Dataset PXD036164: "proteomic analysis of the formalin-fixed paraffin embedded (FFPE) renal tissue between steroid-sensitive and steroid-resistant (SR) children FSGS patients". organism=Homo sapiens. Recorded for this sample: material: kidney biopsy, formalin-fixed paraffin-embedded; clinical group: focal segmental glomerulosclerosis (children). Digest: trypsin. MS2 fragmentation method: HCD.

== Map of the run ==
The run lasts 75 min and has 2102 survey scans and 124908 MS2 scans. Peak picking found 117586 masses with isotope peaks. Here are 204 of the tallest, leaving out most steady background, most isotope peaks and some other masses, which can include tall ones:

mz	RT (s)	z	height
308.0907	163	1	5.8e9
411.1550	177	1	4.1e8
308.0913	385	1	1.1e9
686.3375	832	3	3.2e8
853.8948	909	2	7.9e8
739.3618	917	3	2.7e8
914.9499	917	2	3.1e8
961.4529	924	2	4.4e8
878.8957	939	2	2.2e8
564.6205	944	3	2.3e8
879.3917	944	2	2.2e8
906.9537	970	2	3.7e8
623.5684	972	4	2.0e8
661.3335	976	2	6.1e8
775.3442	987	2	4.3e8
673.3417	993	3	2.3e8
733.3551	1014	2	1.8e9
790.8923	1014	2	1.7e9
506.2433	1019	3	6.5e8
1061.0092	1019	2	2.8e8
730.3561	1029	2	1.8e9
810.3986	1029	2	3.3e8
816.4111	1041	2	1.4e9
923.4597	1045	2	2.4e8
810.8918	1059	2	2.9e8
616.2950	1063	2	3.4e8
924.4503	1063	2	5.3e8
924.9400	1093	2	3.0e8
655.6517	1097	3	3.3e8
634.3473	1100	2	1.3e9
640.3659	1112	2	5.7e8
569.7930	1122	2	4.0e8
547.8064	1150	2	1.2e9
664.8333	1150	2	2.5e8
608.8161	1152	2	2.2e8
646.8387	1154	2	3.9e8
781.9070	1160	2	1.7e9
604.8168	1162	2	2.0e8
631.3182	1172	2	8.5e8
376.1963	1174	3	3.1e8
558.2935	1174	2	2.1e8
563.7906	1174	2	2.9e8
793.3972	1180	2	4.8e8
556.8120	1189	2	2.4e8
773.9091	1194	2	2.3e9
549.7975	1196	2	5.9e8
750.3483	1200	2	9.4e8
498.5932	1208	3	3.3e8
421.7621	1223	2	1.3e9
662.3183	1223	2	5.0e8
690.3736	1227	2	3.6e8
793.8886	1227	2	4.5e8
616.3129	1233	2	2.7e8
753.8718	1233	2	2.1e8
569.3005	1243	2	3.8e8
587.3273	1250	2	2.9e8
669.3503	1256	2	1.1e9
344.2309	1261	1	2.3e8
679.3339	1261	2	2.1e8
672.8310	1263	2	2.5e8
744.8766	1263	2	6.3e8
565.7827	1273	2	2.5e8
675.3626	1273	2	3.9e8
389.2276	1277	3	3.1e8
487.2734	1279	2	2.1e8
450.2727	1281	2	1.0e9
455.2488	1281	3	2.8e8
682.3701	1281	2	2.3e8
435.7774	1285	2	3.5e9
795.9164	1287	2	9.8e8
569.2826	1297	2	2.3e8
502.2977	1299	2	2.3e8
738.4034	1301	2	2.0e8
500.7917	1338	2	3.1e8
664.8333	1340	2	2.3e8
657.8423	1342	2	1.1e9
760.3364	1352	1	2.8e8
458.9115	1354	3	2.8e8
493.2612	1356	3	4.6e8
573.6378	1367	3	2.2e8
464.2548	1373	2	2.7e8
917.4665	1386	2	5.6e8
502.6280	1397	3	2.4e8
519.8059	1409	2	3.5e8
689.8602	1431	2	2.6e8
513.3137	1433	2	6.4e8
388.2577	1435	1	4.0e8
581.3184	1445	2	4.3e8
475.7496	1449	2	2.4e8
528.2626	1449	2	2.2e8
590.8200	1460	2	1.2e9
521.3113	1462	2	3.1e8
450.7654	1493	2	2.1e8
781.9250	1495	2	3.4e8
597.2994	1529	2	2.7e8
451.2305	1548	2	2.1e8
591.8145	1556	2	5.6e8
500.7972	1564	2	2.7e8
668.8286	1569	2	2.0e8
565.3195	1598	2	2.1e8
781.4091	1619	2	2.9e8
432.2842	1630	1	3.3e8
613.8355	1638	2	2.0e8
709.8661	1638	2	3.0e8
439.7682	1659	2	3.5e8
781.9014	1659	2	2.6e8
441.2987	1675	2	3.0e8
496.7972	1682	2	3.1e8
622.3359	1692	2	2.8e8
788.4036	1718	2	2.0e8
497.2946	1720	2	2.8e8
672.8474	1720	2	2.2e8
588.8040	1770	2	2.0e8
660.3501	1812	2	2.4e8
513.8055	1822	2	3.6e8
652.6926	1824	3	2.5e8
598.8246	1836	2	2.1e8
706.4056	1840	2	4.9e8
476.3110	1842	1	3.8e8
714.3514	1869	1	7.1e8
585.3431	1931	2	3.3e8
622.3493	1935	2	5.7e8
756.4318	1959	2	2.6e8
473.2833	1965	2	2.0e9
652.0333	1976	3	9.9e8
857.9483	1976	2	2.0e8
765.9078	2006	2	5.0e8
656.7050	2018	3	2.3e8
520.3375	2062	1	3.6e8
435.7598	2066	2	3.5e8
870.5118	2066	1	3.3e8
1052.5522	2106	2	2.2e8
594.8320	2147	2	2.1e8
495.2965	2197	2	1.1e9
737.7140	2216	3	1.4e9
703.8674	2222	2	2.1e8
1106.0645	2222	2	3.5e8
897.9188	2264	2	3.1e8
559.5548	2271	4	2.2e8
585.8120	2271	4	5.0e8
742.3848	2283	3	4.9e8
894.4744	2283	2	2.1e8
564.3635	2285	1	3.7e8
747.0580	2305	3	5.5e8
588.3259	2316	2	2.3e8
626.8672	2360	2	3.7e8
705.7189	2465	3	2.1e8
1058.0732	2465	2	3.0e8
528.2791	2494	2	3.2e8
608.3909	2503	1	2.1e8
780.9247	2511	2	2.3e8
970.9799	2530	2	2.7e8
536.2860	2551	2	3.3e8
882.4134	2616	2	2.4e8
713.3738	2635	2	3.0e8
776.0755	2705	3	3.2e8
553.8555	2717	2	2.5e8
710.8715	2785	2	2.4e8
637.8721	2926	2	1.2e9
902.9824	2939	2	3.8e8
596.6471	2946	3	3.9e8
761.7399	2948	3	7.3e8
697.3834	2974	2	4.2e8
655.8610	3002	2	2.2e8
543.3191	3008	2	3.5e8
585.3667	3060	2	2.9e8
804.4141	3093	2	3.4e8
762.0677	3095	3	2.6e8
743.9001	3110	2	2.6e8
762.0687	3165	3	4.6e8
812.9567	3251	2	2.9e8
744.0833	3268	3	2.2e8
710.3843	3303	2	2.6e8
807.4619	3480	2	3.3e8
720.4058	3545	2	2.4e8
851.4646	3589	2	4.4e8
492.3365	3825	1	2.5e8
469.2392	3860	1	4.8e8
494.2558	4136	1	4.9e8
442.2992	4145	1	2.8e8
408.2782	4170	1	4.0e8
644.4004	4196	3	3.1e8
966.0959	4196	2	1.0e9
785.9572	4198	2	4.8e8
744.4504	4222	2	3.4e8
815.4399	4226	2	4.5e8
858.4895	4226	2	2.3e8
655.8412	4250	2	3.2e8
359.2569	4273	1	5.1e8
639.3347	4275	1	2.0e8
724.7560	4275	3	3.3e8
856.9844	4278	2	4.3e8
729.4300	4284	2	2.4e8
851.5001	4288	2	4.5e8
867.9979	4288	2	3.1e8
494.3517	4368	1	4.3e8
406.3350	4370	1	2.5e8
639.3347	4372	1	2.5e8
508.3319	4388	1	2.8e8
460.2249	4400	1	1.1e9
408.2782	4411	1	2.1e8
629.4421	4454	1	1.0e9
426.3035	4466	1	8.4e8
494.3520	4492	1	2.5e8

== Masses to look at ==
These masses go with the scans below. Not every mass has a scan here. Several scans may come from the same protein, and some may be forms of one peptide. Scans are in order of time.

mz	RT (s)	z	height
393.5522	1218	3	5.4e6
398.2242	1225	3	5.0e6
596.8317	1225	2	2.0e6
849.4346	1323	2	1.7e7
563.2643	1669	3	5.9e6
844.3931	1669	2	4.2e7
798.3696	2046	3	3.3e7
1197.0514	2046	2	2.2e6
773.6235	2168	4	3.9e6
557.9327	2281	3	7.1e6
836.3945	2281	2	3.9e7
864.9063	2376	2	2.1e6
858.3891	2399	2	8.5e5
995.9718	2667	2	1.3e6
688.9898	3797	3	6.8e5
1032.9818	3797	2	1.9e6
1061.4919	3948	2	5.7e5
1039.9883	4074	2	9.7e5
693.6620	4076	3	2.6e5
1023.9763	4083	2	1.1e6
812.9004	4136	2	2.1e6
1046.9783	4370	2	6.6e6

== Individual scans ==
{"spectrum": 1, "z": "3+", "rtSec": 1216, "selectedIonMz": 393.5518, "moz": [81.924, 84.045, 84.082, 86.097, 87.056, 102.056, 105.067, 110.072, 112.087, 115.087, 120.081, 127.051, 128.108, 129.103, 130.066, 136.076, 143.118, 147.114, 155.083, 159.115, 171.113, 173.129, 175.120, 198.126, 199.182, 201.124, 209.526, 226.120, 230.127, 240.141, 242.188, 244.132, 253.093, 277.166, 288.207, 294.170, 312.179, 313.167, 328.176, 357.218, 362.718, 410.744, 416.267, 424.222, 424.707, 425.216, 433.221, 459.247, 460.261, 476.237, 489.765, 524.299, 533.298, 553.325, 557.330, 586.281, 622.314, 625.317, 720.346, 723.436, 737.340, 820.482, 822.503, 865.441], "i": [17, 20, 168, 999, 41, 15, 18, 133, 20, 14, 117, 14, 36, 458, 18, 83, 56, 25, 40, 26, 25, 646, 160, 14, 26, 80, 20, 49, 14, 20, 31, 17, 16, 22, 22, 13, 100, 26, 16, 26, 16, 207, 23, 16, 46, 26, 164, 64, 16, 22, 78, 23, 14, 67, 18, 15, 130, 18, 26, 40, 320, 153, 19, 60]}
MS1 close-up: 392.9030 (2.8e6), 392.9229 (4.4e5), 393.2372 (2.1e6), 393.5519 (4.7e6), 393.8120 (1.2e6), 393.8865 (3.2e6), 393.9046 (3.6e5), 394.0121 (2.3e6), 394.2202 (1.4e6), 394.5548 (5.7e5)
Candidate peptides:
1) SIIKDYFHR	99%
Source protein: Glycine amidinotransferase, mitochondrial (GATM, P50440)
Marked peaks: 84.082: imm K-NH3, 86.097: imm L/I, 110.072: imm H, 112.087: imm R-NH3, 120.081: imm F, 136.076: imm Y, 173.129: a2, 175.120: y1, 201.124: b2, 230.127: y3²⁺, 242.188: internal-IK, 244.132: internal-KD, 294.170: y2-H2O, 312.179: y2, 357.218: internal-IKD, 424.222: y6-H2O²⁺, 424.707: y6-NH3²⁺, 433.221: y6²⁺, 459.247: y3, 489.765: y7²⁺, 557.330: b5, 622.314: y4, 737.340: y5, 865.441: y6

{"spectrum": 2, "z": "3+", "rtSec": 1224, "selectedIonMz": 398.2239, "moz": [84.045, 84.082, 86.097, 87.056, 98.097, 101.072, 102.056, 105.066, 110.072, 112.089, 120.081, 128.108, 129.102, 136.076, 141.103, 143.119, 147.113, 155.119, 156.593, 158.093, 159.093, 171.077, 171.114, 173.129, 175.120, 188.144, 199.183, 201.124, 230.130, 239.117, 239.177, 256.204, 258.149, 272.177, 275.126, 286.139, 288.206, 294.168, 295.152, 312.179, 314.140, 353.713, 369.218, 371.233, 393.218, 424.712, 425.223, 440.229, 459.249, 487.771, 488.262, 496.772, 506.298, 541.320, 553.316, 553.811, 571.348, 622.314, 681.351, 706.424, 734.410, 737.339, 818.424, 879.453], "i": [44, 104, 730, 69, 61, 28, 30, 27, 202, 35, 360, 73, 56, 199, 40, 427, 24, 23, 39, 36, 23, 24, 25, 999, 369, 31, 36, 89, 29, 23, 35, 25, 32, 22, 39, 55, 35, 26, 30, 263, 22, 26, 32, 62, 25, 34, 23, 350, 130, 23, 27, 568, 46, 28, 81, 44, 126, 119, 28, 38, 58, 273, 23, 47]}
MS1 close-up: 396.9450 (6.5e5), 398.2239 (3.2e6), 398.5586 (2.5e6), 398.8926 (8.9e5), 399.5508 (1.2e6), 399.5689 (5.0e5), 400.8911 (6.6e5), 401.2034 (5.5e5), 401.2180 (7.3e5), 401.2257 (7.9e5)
Relative to scan 1, this peptide measures about 14.02 Da heavier. Shared peaks include that scan's b2, y1, y2, y3, y3²⁺, y4 and y5. Moved by the same mass, divided by the ion's charge: scan 1's b5 to 571.348, y6 to 879.453, y6²⁺ to 440.229, y7²⁺ to 496.772.
Candidate peptides:
1) SIIK[Methyl]DYFHR	90%
Source protein: Glycine amidinotransferase, mitochondrial (GATM, P50440)
Marked peaks: 86.097: imm L/I, 110.072: imm H, 112.089: imm R-NH3, 120.081: imm F, 136.076: imm Y, 156.593: y2²⁺, 158.093: y1-NH3, 173.129: a2, 175.120: y1, 201.124: b2, 230.130: y3²⁺, 256.204: internal-IK[Methyl], 294.168: y2-H2O, 295.152: y2-NH3, 312.179: y2, 371.233: internal-IK[Methyl]D, 440.229: y6²⁺, 459.249: y3, 487.771: y7-H2O²⁺, 488.262: y7-NH3²⁺, 496.772: y7²⁺, 553.316: y8²⁺, 571.348: b5, 622.314: y4, 734.410: b6, 737.339: y5, 879.453: y6

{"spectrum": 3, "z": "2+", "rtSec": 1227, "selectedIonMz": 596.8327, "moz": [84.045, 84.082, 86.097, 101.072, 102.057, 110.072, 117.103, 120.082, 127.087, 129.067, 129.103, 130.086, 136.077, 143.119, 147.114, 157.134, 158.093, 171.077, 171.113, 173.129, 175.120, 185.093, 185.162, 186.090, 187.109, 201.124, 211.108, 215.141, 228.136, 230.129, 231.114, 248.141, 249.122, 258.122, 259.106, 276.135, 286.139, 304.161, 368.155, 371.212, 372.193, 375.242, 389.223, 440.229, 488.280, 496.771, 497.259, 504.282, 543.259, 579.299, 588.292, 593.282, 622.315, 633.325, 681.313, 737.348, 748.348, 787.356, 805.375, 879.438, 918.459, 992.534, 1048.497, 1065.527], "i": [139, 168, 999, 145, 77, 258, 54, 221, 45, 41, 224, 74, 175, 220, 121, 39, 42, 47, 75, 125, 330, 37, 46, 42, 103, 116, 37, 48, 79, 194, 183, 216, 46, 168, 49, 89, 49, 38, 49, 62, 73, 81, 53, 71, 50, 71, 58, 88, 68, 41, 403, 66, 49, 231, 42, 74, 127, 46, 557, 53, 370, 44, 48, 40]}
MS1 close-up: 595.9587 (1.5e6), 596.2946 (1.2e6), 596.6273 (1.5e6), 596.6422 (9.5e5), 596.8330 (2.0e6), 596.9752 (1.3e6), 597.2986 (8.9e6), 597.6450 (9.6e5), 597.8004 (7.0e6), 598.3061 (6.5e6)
Same neutral mass as scan 2, in a different charge state and at about the same time. The peaks in common include scan 2's b2, y1, y4, y5, y6²⁺ and y7²⁺.
Candidate peptides:
1) SIIK[Methyl]DYFHR	75%
Source protein: Glycine amidinotransferase, mitochondrial (GATM, P50440), if the peptide is right
Marked peaks: 86.097: imm L/I, 110.072: imm H, 120.082: imm F, 136.077: imm Y, 158.093: y1-NH3, 173.129: a2, 175.120: y1, 201.124: b2, 440.229: y6²⁺, 496.771: y7²⁺, 622.315: y4, 737.348: y5, 992.534: y7

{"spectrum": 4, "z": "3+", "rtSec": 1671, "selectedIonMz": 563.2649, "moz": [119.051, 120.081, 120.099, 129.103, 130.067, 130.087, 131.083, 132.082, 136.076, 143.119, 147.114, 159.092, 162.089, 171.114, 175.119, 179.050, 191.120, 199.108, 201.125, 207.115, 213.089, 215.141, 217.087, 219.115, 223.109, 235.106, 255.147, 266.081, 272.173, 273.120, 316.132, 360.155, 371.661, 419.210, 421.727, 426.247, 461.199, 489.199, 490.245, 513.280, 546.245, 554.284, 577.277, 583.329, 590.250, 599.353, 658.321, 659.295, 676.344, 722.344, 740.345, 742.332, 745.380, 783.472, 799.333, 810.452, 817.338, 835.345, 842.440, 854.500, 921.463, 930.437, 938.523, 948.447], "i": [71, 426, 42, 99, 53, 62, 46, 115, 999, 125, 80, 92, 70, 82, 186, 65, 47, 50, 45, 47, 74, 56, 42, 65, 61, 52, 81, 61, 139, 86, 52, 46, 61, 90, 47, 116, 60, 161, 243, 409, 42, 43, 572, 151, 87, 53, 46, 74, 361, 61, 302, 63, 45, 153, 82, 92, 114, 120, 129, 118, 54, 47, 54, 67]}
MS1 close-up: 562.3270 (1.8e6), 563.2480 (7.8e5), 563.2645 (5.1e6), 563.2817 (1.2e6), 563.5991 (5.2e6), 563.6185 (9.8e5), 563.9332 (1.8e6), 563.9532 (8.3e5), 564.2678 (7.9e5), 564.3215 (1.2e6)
Candidate peptides:
1) TPDFESTGLYSAM[Oxidation]PR	99%
Source protein: Glycine amidinotransferase, mitochondrial (GATM, P50440)
Marked peaks: 120.081: imm F, 136.076: imm Y, 171.114: a2, 175.119: y1, 199.108: b2, 213.089: internal-PD, 255.147: y2-NH3, 272.173: y2, 316.132: internal-AM[Oxidation]P, 360.155: internal-PDF, 419.210: y3, 426.247: y4-CH4SO, 461.199: b4, 489.199: internal-PDFE, 490.245: y4, 513.280: y5-CH4SO, 577.277: y5, 590.250: b5, 676.344: y6-CH4SO, 740.345: y6, 817.338: b8-H2O, 835.345: b8, 930.437: b9-H2O, 948.447: b9

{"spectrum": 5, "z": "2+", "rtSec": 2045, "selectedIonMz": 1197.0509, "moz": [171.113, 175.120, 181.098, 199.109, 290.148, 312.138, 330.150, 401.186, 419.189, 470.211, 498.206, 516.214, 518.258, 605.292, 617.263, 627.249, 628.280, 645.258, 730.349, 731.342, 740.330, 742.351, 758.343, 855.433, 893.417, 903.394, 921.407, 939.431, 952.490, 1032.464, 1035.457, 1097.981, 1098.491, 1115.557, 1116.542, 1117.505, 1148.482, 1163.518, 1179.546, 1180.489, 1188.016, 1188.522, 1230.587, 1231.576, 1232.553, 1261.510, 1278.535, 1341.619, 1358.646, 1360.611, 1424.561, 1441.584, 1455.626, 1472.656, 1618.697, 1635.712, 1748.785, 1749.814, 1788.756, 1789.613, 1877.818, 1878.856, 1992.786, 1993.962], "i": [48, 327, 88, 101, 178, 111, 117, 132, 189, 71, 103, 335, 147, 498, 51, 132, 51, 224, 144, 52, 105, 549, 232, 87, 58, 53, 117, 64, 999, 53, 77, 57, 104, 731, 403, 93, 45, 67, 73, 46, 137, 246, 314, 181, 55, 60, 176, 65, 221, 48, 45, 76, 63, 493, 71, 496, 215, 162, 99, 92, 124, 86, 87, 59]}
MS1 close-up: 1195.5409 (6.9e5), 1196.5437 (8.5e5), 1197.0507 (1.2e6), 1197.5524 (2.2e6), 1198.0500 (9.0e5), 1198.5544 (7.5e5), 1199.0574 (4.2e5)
Candidate peptides:
1) PTMADELYNQDYPIHSVEDR	99%
Source protein: Glycine amidinotransferase, mitochondrial (GATM, P50440)
Marked peaks: 171.113: a2, 175.120: y1, 181.098: b2-H2O, 199.109: b2, 290.148: y2, 312.138: b3-H2O, 330.150: b3, 401.186: b4, 419.189: y3, 498.206: b5-H2O, 516.214: b5, 518.258: y4, 605.292: y5, 617.263: a6, 627.249: b6-H2O, 645.258: b6, 730.349: a7, 740.330: b7-H2O, 742.351: y6, 758.343: b7, 855.433: y7, 893.417: a8, 903.394: b8-H2O, 921.407: b8, 939.431: y15²⁺, 952.490: y8, 1032.464: y17²⁺, 1035.457: b9, 1097.981: y18²⁺, 1098.491: y18²⁺ 13C, 1115.557: y9, 1163.518: b10, 1188.522: precursor-NH3²⁺, 1230.587: y10, 1261.510: b11-NH3, 1278.535: b11, 1341.619: y11-NH3, 1358.646: y11, 1424.561: b12-NH3, 1441.584: b12

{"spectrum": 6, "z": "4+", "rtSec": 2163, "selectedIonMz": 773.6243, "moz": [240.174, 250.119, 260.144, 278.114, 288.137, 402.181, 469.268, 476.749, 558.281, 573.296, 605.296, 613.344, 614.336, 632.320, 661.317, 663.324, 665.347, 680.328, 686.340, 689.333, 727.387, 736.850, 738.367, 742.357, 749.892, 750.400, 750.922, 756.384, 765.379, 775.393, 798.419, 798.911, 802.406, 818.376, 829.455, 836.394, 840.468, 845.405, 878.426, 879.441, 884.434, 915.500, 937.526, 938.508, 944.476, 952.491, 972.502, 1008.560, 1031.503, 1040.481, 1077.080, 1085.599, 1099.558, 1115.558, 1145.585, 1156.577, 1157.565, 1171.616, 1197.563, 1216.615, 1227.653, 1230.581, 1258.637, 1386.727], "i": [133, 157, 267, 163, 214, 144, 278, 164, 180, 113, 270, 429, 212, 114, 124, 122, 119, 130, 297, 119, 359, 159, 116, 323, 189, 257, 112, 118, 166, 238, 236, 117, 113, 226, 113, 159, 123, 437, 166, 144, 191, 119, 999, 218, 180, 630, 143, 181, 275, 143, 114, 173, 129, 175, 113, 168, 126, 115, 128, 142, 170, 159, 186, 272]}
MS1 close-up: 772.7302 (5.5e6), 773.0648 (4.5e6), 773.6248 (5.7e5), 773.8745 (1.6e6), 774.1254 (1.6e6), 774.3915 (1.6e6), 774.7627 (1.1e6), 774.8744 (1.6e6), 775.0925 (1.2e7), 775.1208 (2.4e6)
Candidate peptides:
1) WTTAPK[Methyl]PTMADELYNQDYPIHSVEDR	25%
Source protein: Glycine amidinotransferase, mitochondrial (GATM, P50440), if the peptide is right
Marked peaks: 260.144: a2, 288.137: b2, 476.749: y8²⁺, 558.281: y9²⁺, 605.296: y5, 663.324: b12-H2O²⁺, 736.850: y12²⁺, 742.357: y6, 818.376: y13²⁺, 952.491: y8, 1099.558: b10, 1115.558: y9, 1197.563: b11-NH3, 1230.581: y10

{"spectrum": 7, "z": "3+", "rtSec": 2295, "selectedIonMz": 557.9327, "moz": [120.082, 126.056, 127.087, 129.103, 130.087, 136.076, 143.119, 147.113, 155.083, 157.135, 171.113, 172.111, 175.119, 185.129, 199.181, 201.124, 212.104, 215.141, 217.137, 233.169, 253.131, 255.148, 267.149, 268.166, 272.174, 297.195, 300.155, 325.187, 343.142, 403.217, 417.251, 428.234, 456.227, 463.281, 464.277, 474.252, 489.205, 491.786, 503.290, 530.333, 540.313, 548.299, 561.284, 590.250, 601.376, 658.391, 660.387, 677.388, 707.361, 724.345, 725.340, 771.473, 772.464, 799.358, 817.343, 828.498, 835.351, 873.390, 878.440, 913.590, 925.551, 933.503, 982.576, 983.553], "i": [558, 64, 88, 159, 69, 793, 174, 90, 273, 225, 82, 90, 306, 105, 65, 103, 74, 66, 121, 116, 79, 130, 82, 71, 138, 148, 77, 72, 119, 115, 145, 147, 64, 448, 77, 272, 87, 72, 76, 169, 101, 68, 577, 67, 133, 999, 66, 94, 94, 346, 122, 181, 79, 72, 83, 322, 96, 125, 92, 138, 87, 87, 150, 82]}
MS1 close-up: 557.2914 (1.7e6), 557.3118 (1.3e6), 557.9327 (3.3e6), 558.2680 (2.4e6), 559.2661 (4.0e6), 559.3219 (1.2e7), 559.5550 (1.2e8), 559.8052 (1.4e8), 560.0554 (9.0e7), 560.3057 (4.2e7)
Relative to scan 4, this peptide measures about 16.00 Da lighter. The peaks in common include scan 4's b5, b8, y1 and y2. Moved by the same mass: scan 4's y3 to 403.217, y4 to 474.252, y5 to 561.284, y6 to 724.345.
Candidate peptides:
1) TPDFESTGLYSAMPR	99%
Source protein: Glycine amidinotransferase, mitochondrial (GATM, P50440)
Marked peaks: 120.082: imm F, 136.076: imm Y, 171.113: a2, 175.119: y1, 255.148: y2-NH3, 272.174: y2, 403.217: y3, 474.252: y4, 561.284: y5, 590.250: b5, 724.345: y6, 817.343: b8-H2O, 835.351: b8
Probable co-eluting peptide: MGPGIGAILER (2+), giving 417.251: y3, 456.227: b5, 530.333: y4, 658.391: y6, 771.473: y7, 828.498: y8, 925.551: y9, 982.576: y10

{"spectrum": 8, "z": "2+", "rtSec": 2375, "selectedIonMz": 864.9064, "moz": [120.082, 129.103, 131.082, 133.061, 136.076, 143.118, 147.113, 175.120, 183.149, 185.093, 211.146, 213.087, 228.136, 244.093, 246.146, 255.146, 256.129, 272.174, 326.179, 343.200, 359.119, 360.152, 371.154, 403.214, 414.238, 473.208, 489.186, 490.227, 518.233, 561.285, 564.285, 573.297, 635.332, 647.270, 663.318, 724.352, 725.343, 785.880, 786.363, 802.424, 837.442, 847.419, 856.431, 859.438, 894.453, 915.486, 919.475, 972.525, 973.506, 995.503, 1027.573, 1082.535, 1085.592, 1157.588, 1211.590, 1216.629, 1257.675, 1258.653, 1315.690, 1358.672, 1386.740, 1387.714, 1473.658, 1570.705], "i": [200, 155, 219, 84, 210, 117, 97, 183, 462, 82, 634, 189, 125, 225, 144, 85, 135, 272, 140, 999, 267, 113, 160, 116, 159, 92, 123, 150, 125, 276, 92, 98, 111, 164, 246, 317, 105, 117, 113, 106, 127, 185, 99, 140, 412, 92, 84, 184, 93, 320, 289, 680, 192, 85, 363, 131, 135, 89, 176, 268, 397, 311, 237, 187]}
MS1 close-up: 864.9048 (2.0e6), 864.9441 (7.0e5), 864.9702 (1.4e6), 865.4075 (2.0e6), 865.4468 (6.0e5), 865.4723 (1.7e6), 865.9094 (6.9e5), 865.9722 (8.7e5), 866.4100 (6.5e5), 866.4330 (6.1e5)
Relative to scan 7, this peptide measures about 57.02 Da heavier. Recurring here: that scan's y1, y2, y3, y5 and y6. Moved by the same mass: that scan's b5 to 647.270.
Candidate peptides:
1) [Carbamidomethyl]-TPDFESTGLYSAMPR	85%
Source protein: Glycine amidinotransferase, mitochondrial (GATM, P50440)
Marked peaks: 120.082: imm F, 131.082: a1, 136.076: imm Y, 175.120: y1, 228.136: a2, 255.146: y2-NH3, 256.129: b2, 272.174: y2, 371.154: b3, 403.214: y3, 518.233: b4, 561.285: y5, 647.270: b5, 724.352: y6, 785.880: y14²⁺, 837.442: y7, 894.453: y8, 995.503: y9, 1082.535: y10, 1211.590: y11, 1358.672: y12, 1473.658: y13, 1570.705: y14

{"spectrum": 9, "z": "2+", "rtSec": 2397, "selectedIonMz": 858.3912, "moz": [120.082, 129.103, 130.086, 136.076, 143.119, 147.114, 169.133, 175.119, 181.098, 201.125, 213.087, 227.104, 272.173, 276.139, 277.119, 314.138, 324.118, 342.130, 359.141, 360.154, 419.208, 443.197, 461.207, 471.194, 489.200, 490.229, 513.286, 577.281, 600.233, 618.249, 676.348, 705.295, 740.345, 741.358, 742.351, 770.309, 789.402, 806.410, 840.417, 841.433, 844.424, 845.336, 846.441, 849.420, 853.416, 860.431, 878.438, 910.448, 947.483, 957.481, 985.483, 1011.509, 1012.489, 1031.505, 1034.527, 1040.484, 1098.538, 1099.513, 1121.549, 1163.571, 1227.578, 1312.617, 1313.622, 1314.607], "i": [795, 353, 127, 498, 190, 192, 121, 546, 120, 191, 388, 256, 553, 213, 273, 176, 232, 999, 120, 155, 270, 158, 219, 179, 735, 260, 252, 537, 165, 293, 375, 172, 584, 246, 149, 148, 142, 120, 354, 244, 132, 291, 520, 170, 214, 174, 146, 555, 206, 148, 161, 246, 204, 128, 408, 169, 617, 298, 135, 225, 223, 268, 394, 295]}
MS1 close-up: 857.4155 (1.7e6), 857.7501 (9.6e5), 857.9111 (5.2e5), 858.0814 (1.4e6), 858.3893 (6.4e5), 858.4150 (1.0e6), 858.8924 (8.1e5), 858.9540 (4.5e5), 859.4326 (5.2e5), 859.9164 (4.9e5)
Relative to scan 4, the neutral mass is about 27.99 Da heavier. Recurring here: that scan's y1, y2, y3, y5 and y6. Moved by the same mass: that scan's b2 to 227.104, b4 to 489.200, b5 to 618.249.
Candidate peptides:
1) [Formyl]-TPDFESTGLYSAM[Oxidation]PR	80%
Source protein: Glycine amidinotransferase, mitochondrial (GATM, P50440), if the peptide is right
Marked peaks: 120.082: imm F, 136.076: imm Y, 175.119: y1, 213.087: internal-PD, 227.104: b2, 272.173: y2, 277.119: internal-FE, 314.138: a3, 324.118: b3-H2O, 342.130: b3, 360.154: internal-PDF, 419.208: y3, 461.207: a4, 471.194: b4-H2O, 489.200: b4, 577.281: y5, 600.233: b5-H2O, 618.249: b5, 676.348: y6-CH4SO, 740.345: y6, 845.336: b8-H2O, 853.416: y7, 910.448: y8, 1011.509: y9, 1034.527: y10-CH4SO, 1098.538: y10, 1163.571: y11-CH4SO, 1227.578: y11

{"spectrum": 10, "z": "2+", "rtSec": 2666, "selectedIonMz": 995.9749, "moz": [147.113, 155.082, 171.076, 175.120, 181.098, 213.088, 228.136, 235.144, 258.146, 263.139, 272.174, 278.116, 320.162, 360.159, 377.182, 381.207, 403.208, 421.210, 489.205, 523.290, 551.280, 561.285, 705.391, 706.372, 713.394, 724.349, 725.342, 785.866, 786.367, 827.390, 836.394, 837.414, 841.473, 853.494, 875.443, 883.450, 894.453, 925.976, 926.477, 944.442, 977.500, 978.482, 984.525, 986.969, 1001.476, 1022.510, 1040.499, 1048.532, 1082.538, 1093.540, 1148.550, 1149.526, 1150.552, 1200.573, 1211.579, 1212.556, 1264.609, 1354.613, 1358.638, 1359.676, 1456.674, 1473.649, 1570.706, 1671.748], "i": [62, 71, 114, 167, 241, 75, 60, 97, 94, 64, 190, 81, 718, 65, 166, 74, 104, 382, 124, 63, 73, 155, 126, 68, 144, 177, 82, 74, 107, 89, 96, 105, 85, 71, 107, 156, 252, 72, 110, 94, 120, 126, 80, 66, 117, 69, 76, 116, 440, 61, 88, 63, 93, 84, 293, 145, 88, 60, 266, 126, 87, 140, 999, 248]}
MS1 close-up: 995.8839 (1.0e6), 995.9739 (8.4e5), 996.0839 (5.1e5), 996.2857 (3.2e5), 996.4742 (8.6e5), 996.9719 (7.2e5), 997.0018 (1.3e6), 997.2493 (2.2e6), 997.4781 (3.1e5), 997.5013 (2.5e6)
Against scan 8, this peptide measures about 262.14 Da heavier. Recurring here: that scan's y5, y6, y8, y10, y11, y13, y14 and y14²⁺.
Candidate peptides:
1) YK[Formyl]TPDFESTGLYSAMPR	75%
2) [Formyl]-YKTPDFESTGLYSAMPR	15%
Positional isomers that this scan does not fully resolve.
Source protein: Glycine amidinotransferase, mitochondrial (GATM, P50440)
Marked peaks (first sequence): 175.120: y1, 213.088: internal-PD, 258.146: internal-K[Formyl]T, 272.174: y2, 320.162: b2, 360.159: internal-PDF, 403.208: y3, 421.210: b3, 561.285: y5, 724.349: y6, 785.866: y14²⁺, 786.367: y14²⁺ 13C, 827.390: y15-H2O²⁺, 836.394: y15²⁺, 894.453: y8, 977.500: y9-H2O, 978.482: y9-NH3, 986.969: precursor-H2O²⁺, 1082.538: y10, 1211.579: y11, 1358.638: y12, 1473.649: y13, 1570.706: y14, 1671.748: y15

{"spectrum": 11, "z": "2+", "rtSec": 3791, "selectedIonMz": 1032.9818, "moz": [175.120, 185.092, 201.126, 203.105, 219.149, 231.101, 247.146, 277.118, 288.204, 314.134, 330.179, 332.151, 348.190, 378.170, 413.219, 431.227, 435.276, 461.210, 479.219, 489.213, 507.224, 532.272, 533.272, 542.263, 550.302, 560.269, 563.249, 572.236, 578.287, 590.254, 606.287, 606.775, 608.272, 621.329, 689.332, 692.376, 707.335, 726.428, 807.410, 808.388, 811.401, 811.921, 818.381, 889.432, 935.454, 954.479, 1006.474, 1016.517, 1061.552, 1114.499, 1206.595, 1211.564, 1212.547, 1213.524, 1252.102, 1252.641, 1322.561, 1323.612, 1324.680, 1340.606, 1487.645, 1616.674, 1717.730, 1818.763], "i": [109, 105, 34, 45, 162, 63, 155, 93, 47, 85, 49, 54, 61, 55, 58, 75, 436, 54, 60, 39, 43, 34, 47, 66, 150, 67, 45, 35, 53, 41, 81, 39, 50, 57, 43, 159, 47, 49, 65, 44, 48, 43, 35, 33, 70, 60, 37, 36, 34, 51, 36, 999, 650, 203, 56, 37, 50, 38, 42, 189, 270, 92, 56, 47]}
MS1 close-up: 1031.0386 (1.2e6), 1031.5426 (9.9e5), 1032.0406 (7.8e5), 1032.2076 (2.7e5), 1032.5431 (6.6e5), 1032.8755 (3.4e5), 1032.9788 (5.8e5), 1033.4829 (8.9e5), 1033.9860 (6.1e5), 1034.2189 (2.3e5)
Candidate peptides:
1) FVTTEFEPC[Carbamidomethyl]FDAADFIR	99%
Source protein: Glycine amidinotransferase, mitochondrial (GATM, P50440)
Marked peaks: 175.120: y1, 185.092: internal-TT-H2O, 201.126: internal-VT, 203.105: internal-TT, 219.149: a2, 231.101: internal-TE, 247.146: b2, 277.118: internal-EF, 288.204: y2, 330.179: b3-H2O, 348.190: b3, 378.170: internal-TEF, 431.227: b4-H2O, 435.276: y3, 479.219: internal-TTEF, 533.272: y4-NH3, 550.302: y4, 560.269: b5-H2O, 578.287: b5, 606.287: y10²⁺, 621.329: y5, 692.376: y6, 707.335: b6-H2O, 807.410: y7, 954.479: y8, 1114.499: y9, 1211.564: y10, 1322.561: y11-H2O, 1340.606: y11, 1487.645: y12, 1616.674: y13, 1717.730: y14

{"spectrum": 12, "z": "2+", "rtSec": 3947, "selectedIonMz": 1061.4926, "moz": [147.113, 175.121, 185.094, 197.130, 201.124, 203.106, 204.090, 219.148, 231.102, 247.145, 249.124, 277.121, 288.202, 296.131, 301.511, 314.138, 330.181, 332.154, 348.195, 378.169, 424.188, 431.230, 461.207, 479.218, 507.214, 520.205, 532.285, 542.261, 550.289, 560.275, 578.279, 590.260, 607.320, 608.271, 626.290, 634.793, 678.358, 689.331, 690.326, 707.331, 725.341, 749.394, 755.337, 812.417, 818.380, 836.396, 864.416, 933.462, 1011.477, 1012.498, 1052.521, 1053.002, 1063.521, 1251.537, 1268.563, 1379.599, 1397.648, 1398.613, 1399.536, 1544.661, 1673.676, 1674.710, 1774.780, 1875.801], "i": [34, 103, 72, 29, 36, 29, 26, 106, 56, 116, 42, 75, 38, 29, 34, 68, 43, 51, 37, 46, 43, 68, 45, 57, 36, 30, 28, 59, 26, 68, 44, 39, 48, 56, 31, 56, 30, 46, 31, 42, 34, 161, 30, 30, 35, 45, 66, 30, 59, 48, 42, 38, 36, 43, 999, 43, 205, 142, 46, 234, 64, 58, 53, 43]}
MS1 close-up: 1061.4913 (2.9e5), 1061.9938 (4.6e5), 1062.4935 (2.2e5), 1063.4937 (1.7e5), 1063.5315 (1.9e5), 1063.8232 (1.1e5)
Compared with scan 11, the neutral mass is about 57.02 Da heavier. Shared peaks include that scan's b2, b3, b5, y1 and y2. Shifted by that mass: that scan's y4 to 607.320, y5 to 678.358, y6 to 749.394, y7 to 864.416, y10 to 1268.563.
Candidate peptides:
1) FVTTEFEPC[Carbamidomethyl]FDAAD[Carbamidomethyl]FIR	70%
Source protein: Glycine amidinotransferase, mitochondrial (GATM, P50440), if the peptide is right
Marked peaks: 175.121: y1, 201.124: internal-VT, 219.148: a2, 247.145: b2, 288.202: y2, 330.181: b3-H2O, 348.195: b3, 431.230: b4-H2O, 550.289: a5, 560.275: b5-H2O, 578.279: b5, 607.320: y4, 634.793: y10²⁺, 678.358: y5, 707.331: b6-H2O, 725.341: b6, 749.394: y6, 836.396: b7-H2O, 864.416: y7, 1011.477: y8, 1251.537: y10-NH3, 1268.563: y10, 1379.599: y11-H2O, 1544.661: y12, 1774.780: y14, 1875.801: y15

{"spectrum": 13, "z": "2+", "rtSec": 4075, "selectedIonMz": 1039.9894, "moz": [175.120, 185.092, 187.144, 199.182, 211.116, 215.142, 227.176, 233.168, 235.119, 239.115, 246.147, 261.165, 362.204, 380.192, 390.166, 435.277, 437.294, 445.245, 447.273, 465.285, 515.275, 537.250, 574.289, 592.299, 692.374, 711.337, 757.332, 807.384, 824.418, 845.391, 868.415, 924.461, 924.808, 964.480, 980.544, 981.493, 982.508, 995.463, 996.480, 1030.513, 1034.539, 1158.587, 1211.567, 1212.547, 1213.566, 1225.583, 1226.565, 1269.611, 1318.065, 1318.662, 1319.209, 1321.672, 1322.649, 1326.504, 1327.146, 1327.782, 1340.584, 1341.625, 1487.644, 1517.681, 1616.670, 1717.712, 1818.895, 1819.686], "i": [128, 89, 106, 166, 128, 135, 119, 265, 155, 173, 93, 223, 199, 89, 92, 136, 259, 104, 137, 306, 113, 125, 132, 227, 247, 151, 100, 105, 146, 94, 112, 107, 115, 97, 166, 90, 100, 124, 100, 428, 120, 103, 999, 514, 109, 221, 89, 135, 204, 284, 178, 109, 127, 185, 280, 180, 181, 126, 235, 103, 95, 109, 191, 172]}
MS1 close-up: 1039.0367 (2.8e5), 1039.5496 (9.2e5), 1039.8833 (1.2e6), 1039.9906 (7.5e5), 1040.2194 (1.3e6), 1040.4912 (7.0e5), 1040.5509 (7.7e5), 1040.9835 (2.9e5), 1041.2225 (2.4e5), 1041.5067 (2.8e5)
Candidate peptides: no confident match

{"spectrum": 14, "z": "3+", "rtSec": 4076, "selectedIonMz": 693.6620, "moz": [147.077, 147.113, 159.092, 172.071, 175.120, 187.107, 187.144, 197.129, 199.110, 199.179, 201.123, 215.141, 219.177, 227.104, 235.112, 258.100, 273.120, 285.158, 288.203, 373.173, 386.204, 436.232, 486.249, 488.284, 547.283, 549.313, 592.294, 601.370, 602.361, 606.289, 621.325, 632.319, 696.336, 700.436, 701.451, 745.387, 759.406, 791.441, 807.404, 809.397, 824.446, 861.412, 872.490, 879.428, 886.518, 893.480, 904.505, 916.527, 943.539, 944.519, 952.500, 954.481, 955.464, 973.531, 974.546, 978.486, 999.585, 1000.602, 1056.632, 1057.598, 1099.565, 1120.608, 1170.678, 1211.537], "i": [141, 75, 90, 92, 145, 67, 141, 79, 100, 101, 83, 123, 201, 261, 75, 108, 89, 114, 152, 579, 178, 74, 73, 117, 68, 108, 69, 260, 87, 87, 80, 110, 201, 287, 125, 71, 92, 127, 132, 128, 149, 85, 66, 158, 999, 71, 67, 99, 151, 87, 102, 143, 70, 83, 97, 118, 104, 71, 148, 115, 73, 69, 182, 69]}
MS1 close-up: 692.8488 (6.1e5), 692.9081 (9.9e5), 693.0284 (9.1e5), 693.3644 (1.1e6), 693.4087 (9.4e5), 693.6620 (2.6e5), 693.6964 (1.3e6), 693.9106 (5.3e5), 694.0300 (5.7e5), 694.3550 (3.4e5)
Candidate peptides:
1) FVTTE[Methyl]FEPC[Carbamidomethyl]FDAADFIR	30%
2) FVTTEFE[Methyl]PC[Carbamidomethyl]FDAADFIR	5%
Positional isomers that this scan does not fully resolve.
Source protein: Glycine amidinotransferase, mitochondrial (GATM, P50440), if the peptide is right
Marked peaks (first sequence): 175.120: y1, 288.203: y2, 592.294: b5, 606.289: y10²⁺, 621.325: y5, 807.404: y7, 954.481: y8, 1211.537: y10

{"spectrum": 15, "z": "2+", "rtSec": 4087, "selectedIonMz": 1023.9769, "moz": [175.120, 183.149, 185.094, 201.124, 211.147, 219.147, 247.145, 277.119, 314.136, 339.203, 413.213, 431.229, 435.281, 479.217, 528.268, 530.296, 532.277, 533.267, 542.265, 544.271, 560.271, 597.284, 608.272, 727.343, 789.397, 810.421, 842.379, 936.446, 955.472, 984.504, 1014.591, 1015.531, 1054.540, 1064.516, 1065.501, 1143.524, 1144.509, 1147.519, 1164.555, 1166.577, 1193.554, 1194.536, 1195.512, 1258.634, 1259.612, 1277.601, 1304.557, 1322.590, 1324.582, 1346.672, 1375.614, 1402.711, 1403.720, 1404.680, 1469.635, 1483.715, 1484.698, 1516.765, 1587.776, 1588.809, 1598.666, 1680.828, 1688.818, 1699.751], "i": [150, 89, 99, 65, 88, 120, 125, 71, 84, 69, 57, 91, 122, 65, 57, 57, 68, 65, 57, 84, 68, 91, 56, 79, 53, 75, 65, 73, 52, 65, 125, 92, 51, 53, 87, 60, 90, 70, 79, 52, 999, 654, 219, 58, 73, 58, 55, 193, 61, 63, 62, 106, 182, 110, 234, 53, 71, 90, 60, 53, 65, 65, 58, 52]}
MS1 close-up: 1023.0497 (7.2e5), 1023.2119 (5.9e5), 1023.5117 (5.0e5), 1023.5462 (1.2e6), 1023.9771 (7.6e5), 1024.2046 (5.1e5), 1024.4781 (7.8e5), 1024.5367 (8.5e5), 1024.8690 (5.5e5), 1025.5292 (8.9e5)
Candidate peptides:
1) FVTTEFEPC[Carbamidomethyl]FD[Dehydrated]AADFIR	50%
2) FVTTEFEPC[Carbamidomethyl]FDAAD[Dehydrated]FIR	40%
Positional isomers that this scan does not fully resolve.
Source protein: Glycine amidinotransferase, mitochondrial (GATM, P50440)
Marked peaks (first sequence): 175.120: y1, 219.147: a2, 247.145: b2, 431.229: b4-H2O, 479.217: internal-TTEF, 532.277: y4-H2O, 533.267: y4-NH3, 560.271: b5-H2O, 597.284: y10²⁺, 789.397: y7, 936.446: y8, 1193.554: y10, 1304.557: y11-H2O, 1322.590: y11, 1469.635: y12, 1598.666: y13, 1699.751: y14

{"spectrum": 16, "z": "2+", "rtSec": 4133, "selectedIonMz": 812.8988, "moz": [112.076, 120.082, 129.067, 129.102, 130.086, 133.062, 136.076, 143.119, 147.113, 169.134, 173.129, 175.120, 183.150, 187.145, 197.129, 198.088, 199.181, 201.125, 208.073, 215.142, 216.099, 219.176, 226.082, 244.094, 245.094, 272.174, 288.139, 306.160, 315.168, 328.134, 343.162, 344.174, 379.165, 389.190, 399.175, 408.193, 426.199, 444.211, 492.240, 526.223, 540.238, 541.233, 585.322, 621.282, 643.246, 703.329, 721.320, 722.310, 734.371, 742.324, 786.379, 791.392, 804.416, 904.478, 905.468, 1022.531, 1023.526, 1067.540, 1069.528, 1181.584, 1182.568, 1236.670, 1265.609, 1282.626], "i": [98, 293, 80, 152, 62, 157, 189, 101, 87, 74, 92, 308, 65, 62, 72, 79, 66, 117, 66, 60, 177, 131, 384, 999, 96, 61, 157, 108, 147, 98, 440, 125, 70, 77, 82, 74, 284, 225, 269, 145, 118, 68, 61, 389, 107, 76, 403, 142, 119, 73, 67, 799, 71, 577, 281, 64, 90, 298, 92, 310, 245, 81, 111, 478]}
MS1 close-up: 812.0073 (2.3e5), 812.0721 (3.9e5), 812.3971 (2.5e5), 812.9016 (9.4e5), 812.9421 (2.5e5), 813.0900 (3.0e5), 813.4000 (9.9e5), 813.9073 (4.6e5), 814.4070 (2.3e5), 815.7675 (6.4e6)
Candidate peptides:
1) [Formyl]-SQVTNYLGIEWMR	90%
Source protein: Glycine amidinotransferase, mitochondrial (GATM, P50440)
Marked peaks: 136.076: imm Y, 173.129: internal-VT-CO, 175.120: y1, 201.125: internal-VT, 216.099: a2, 226.082: b2-H2O, 244.094: b2, 245.094: b2 13C, 306.160: y2, 315.168: a3, 343.162: b3, 379.165: internal-TNY, 426.199: b4-H2O, 444.211: b4, 492.240: y3, 540.238: b5-H2O, 541.233: b5-NH3, 621.282: y4, 721.320: b6, 734.371: y5, 791.392: y6, 904.478: y7, 1067.540: y8, 1181.584: y9, 1265.609: y10-NH3, 1282.626: y10

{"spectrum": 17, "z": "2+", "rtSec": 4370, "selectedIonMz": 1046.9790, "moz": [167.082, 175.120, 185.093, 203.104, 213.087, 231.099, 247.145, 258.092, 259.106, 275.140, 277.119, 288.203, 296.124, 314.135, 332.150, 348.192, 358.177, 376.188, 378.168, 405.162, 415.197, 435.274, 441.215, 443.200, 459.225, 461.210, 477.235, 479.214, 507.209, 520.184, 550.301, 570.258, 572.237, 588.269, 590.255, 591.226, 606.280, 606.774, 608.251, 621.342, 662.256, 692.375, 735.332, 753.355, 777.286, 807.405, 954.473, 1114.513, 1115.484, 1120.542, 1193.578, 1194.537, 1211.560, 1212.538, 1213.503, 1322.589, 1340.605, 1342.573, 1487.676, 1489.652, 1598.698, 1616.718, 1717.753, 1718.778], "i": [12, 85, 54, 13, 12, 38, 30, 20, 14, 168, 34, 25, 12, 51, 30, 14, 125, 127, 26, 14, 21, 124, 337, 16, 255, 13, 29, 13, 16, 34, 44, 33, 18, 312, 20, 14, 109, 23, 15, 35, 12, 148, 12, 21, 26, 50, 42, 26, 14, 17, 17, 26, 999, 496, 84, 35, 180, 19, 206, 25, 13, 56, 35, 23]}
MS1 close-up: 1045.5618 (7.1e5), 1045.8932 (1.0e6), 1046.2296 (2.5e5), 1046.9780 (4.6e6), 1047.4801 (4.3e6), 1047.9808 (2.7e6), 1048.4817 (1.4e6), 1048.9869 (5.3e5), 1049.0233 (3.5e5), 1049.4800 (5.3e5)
Relative to scan 11, the neutral mass is about 27.99 Da heavier. The peaks in common include that scan's y6, y7, y8, y9, y10, y11, y12 and y14. Shifted by that mass: scan 11's b2 to 275.140, b3 to 376.188, b5 to 606.280.
Candidate peptides:
1) [Formyl]-FVTTEFEPC[Carbamidomethyl]FDAADFIR	80%
Source protein: Glycine amidinotransferase, mitochondrial (GATM, P50440), if the peptide is right
Marked peaks: 175.120: y1, 185.093: internal-TT-H2O, 203.104: internal-TT, 213.087: internal-TE-H2O, 231.099: internal-TE, 247.145: a2, 258.092: internal-PC[Carbamidomethyl], 275.140: b2, 277.119: internal-EF, 288.203: y2, 314.135: internal-TTE-H2O, 332.150: internal-TTE, 348.192: a3, 358.177: b3-H2O, 376.188: b3, 378.168: internal-TEF, 405.162: internal-PC[Carbamidomethyl]F, 435.274: y3, 459.225: b4-H2O, 477.235: b4, 479.214: internal-TTEF, 507.209: internal-TEFE, 550.301: y4, 588.269: b5-H2O, 591.226: internal-PC[Carbamidomethyl]FDA, 606.280: b5, 621.342: y5, 692.375: y6, 735.332: b6-H2O, 753.355: b6, 807.405: y7, 954.473: y8, 1114.513: y9, 1194.537: y10-NH3, 1211.560: y10, 1322.589: y11-H2O, 1340.605: y11, 1487.676: y12, 1598.698: y13-H2O, 1616.718: y13, 1717.753: y14

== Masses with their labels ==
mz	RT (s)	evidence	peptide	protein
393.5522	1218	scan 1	SIIKDYFHR	GATM
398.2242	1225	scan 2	SIIK[Methyl]DYFHR	GATM
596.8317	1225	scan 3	SIIK[Methyl]DYFHR (uncertain)	GATM, if the peptide is right
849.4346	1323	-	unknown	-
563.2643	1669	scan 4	TPDFESTGLYSAM[Oxidation]PR	GATM
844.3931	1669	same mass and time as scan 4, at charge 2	TPDFESTGLYSAM[Oxidation]PR	GATM
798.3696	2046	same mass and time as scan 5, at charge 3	PTMADELYNQDYPIHSVEDR	GATM
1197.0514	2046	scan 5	PTMADELYNQDYPIHSVEDR	GATM
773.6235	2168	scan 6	WTTAPK[Methyl]PTMADELYNQDYPIHSVEDR (only a guess)	GATM, if the peptide is right
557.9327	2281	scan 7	TPDFESTGLYSAMPR	GATM
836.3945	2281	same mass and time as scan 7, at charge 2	TPDFESTGLYSAMPR	GATM
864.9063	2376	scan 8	[Carbamidomethyl]-TPDFESTGLYSAMPR	GATM
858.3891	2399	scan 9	[Formyl]-TPDFESTGLYSAM[Oxidation]PR (uncertain)	GATM, if the peptide is right
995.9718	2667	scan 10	YK[Formyl]TPDFESTGLYSAMPR (site uncertain)	GATM
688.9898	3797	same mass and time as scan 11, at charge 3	FVTTEFEPC[Carbamidomethyl]FDAADFIR	GATM
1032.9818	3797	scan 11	FVTTEFEPC[Carbamidomethyl]FDAADFIR	GATM
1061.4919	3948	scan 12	FVTTEFEPC[Carbamidomethyl]FDAAD[Carbamidomethyl]FIR (uncertain)	GATM, if the peptide is right
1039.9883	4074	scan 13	unknown	-
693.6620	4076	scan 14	FVTTE[Methyl]FEPC[Carbamidomethyl]FDAADFIR (only a guess)	GATM, if the peptide is right
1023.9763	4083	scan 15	FVTTEFEPC[Carbamidomethyl]FD[Dehydrated]AADFIR (site uncertain)	GATM
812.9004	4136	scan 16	[Formyl]-SQVTNYLGIEWMR	GATM
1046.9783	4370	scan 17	[Formyl]-FVTTEFEPC[Carbamidomethyl]FDAADFIR (uncertain)	GATM, if the peptide is right

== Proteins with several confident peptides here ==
- Scans 1, 2, 4, 5, 7, 8, 10, 11, 15 and 16: 6 peptides of Glycine amidinotransferase, mitochondrial (GATM, P50440). These scans cover residues 153-169, 198-206, 216-235, 244-260 and 270-282 of its 423 residues. Scans 3, 6, 9, 12, 14 and 17 may belong here too.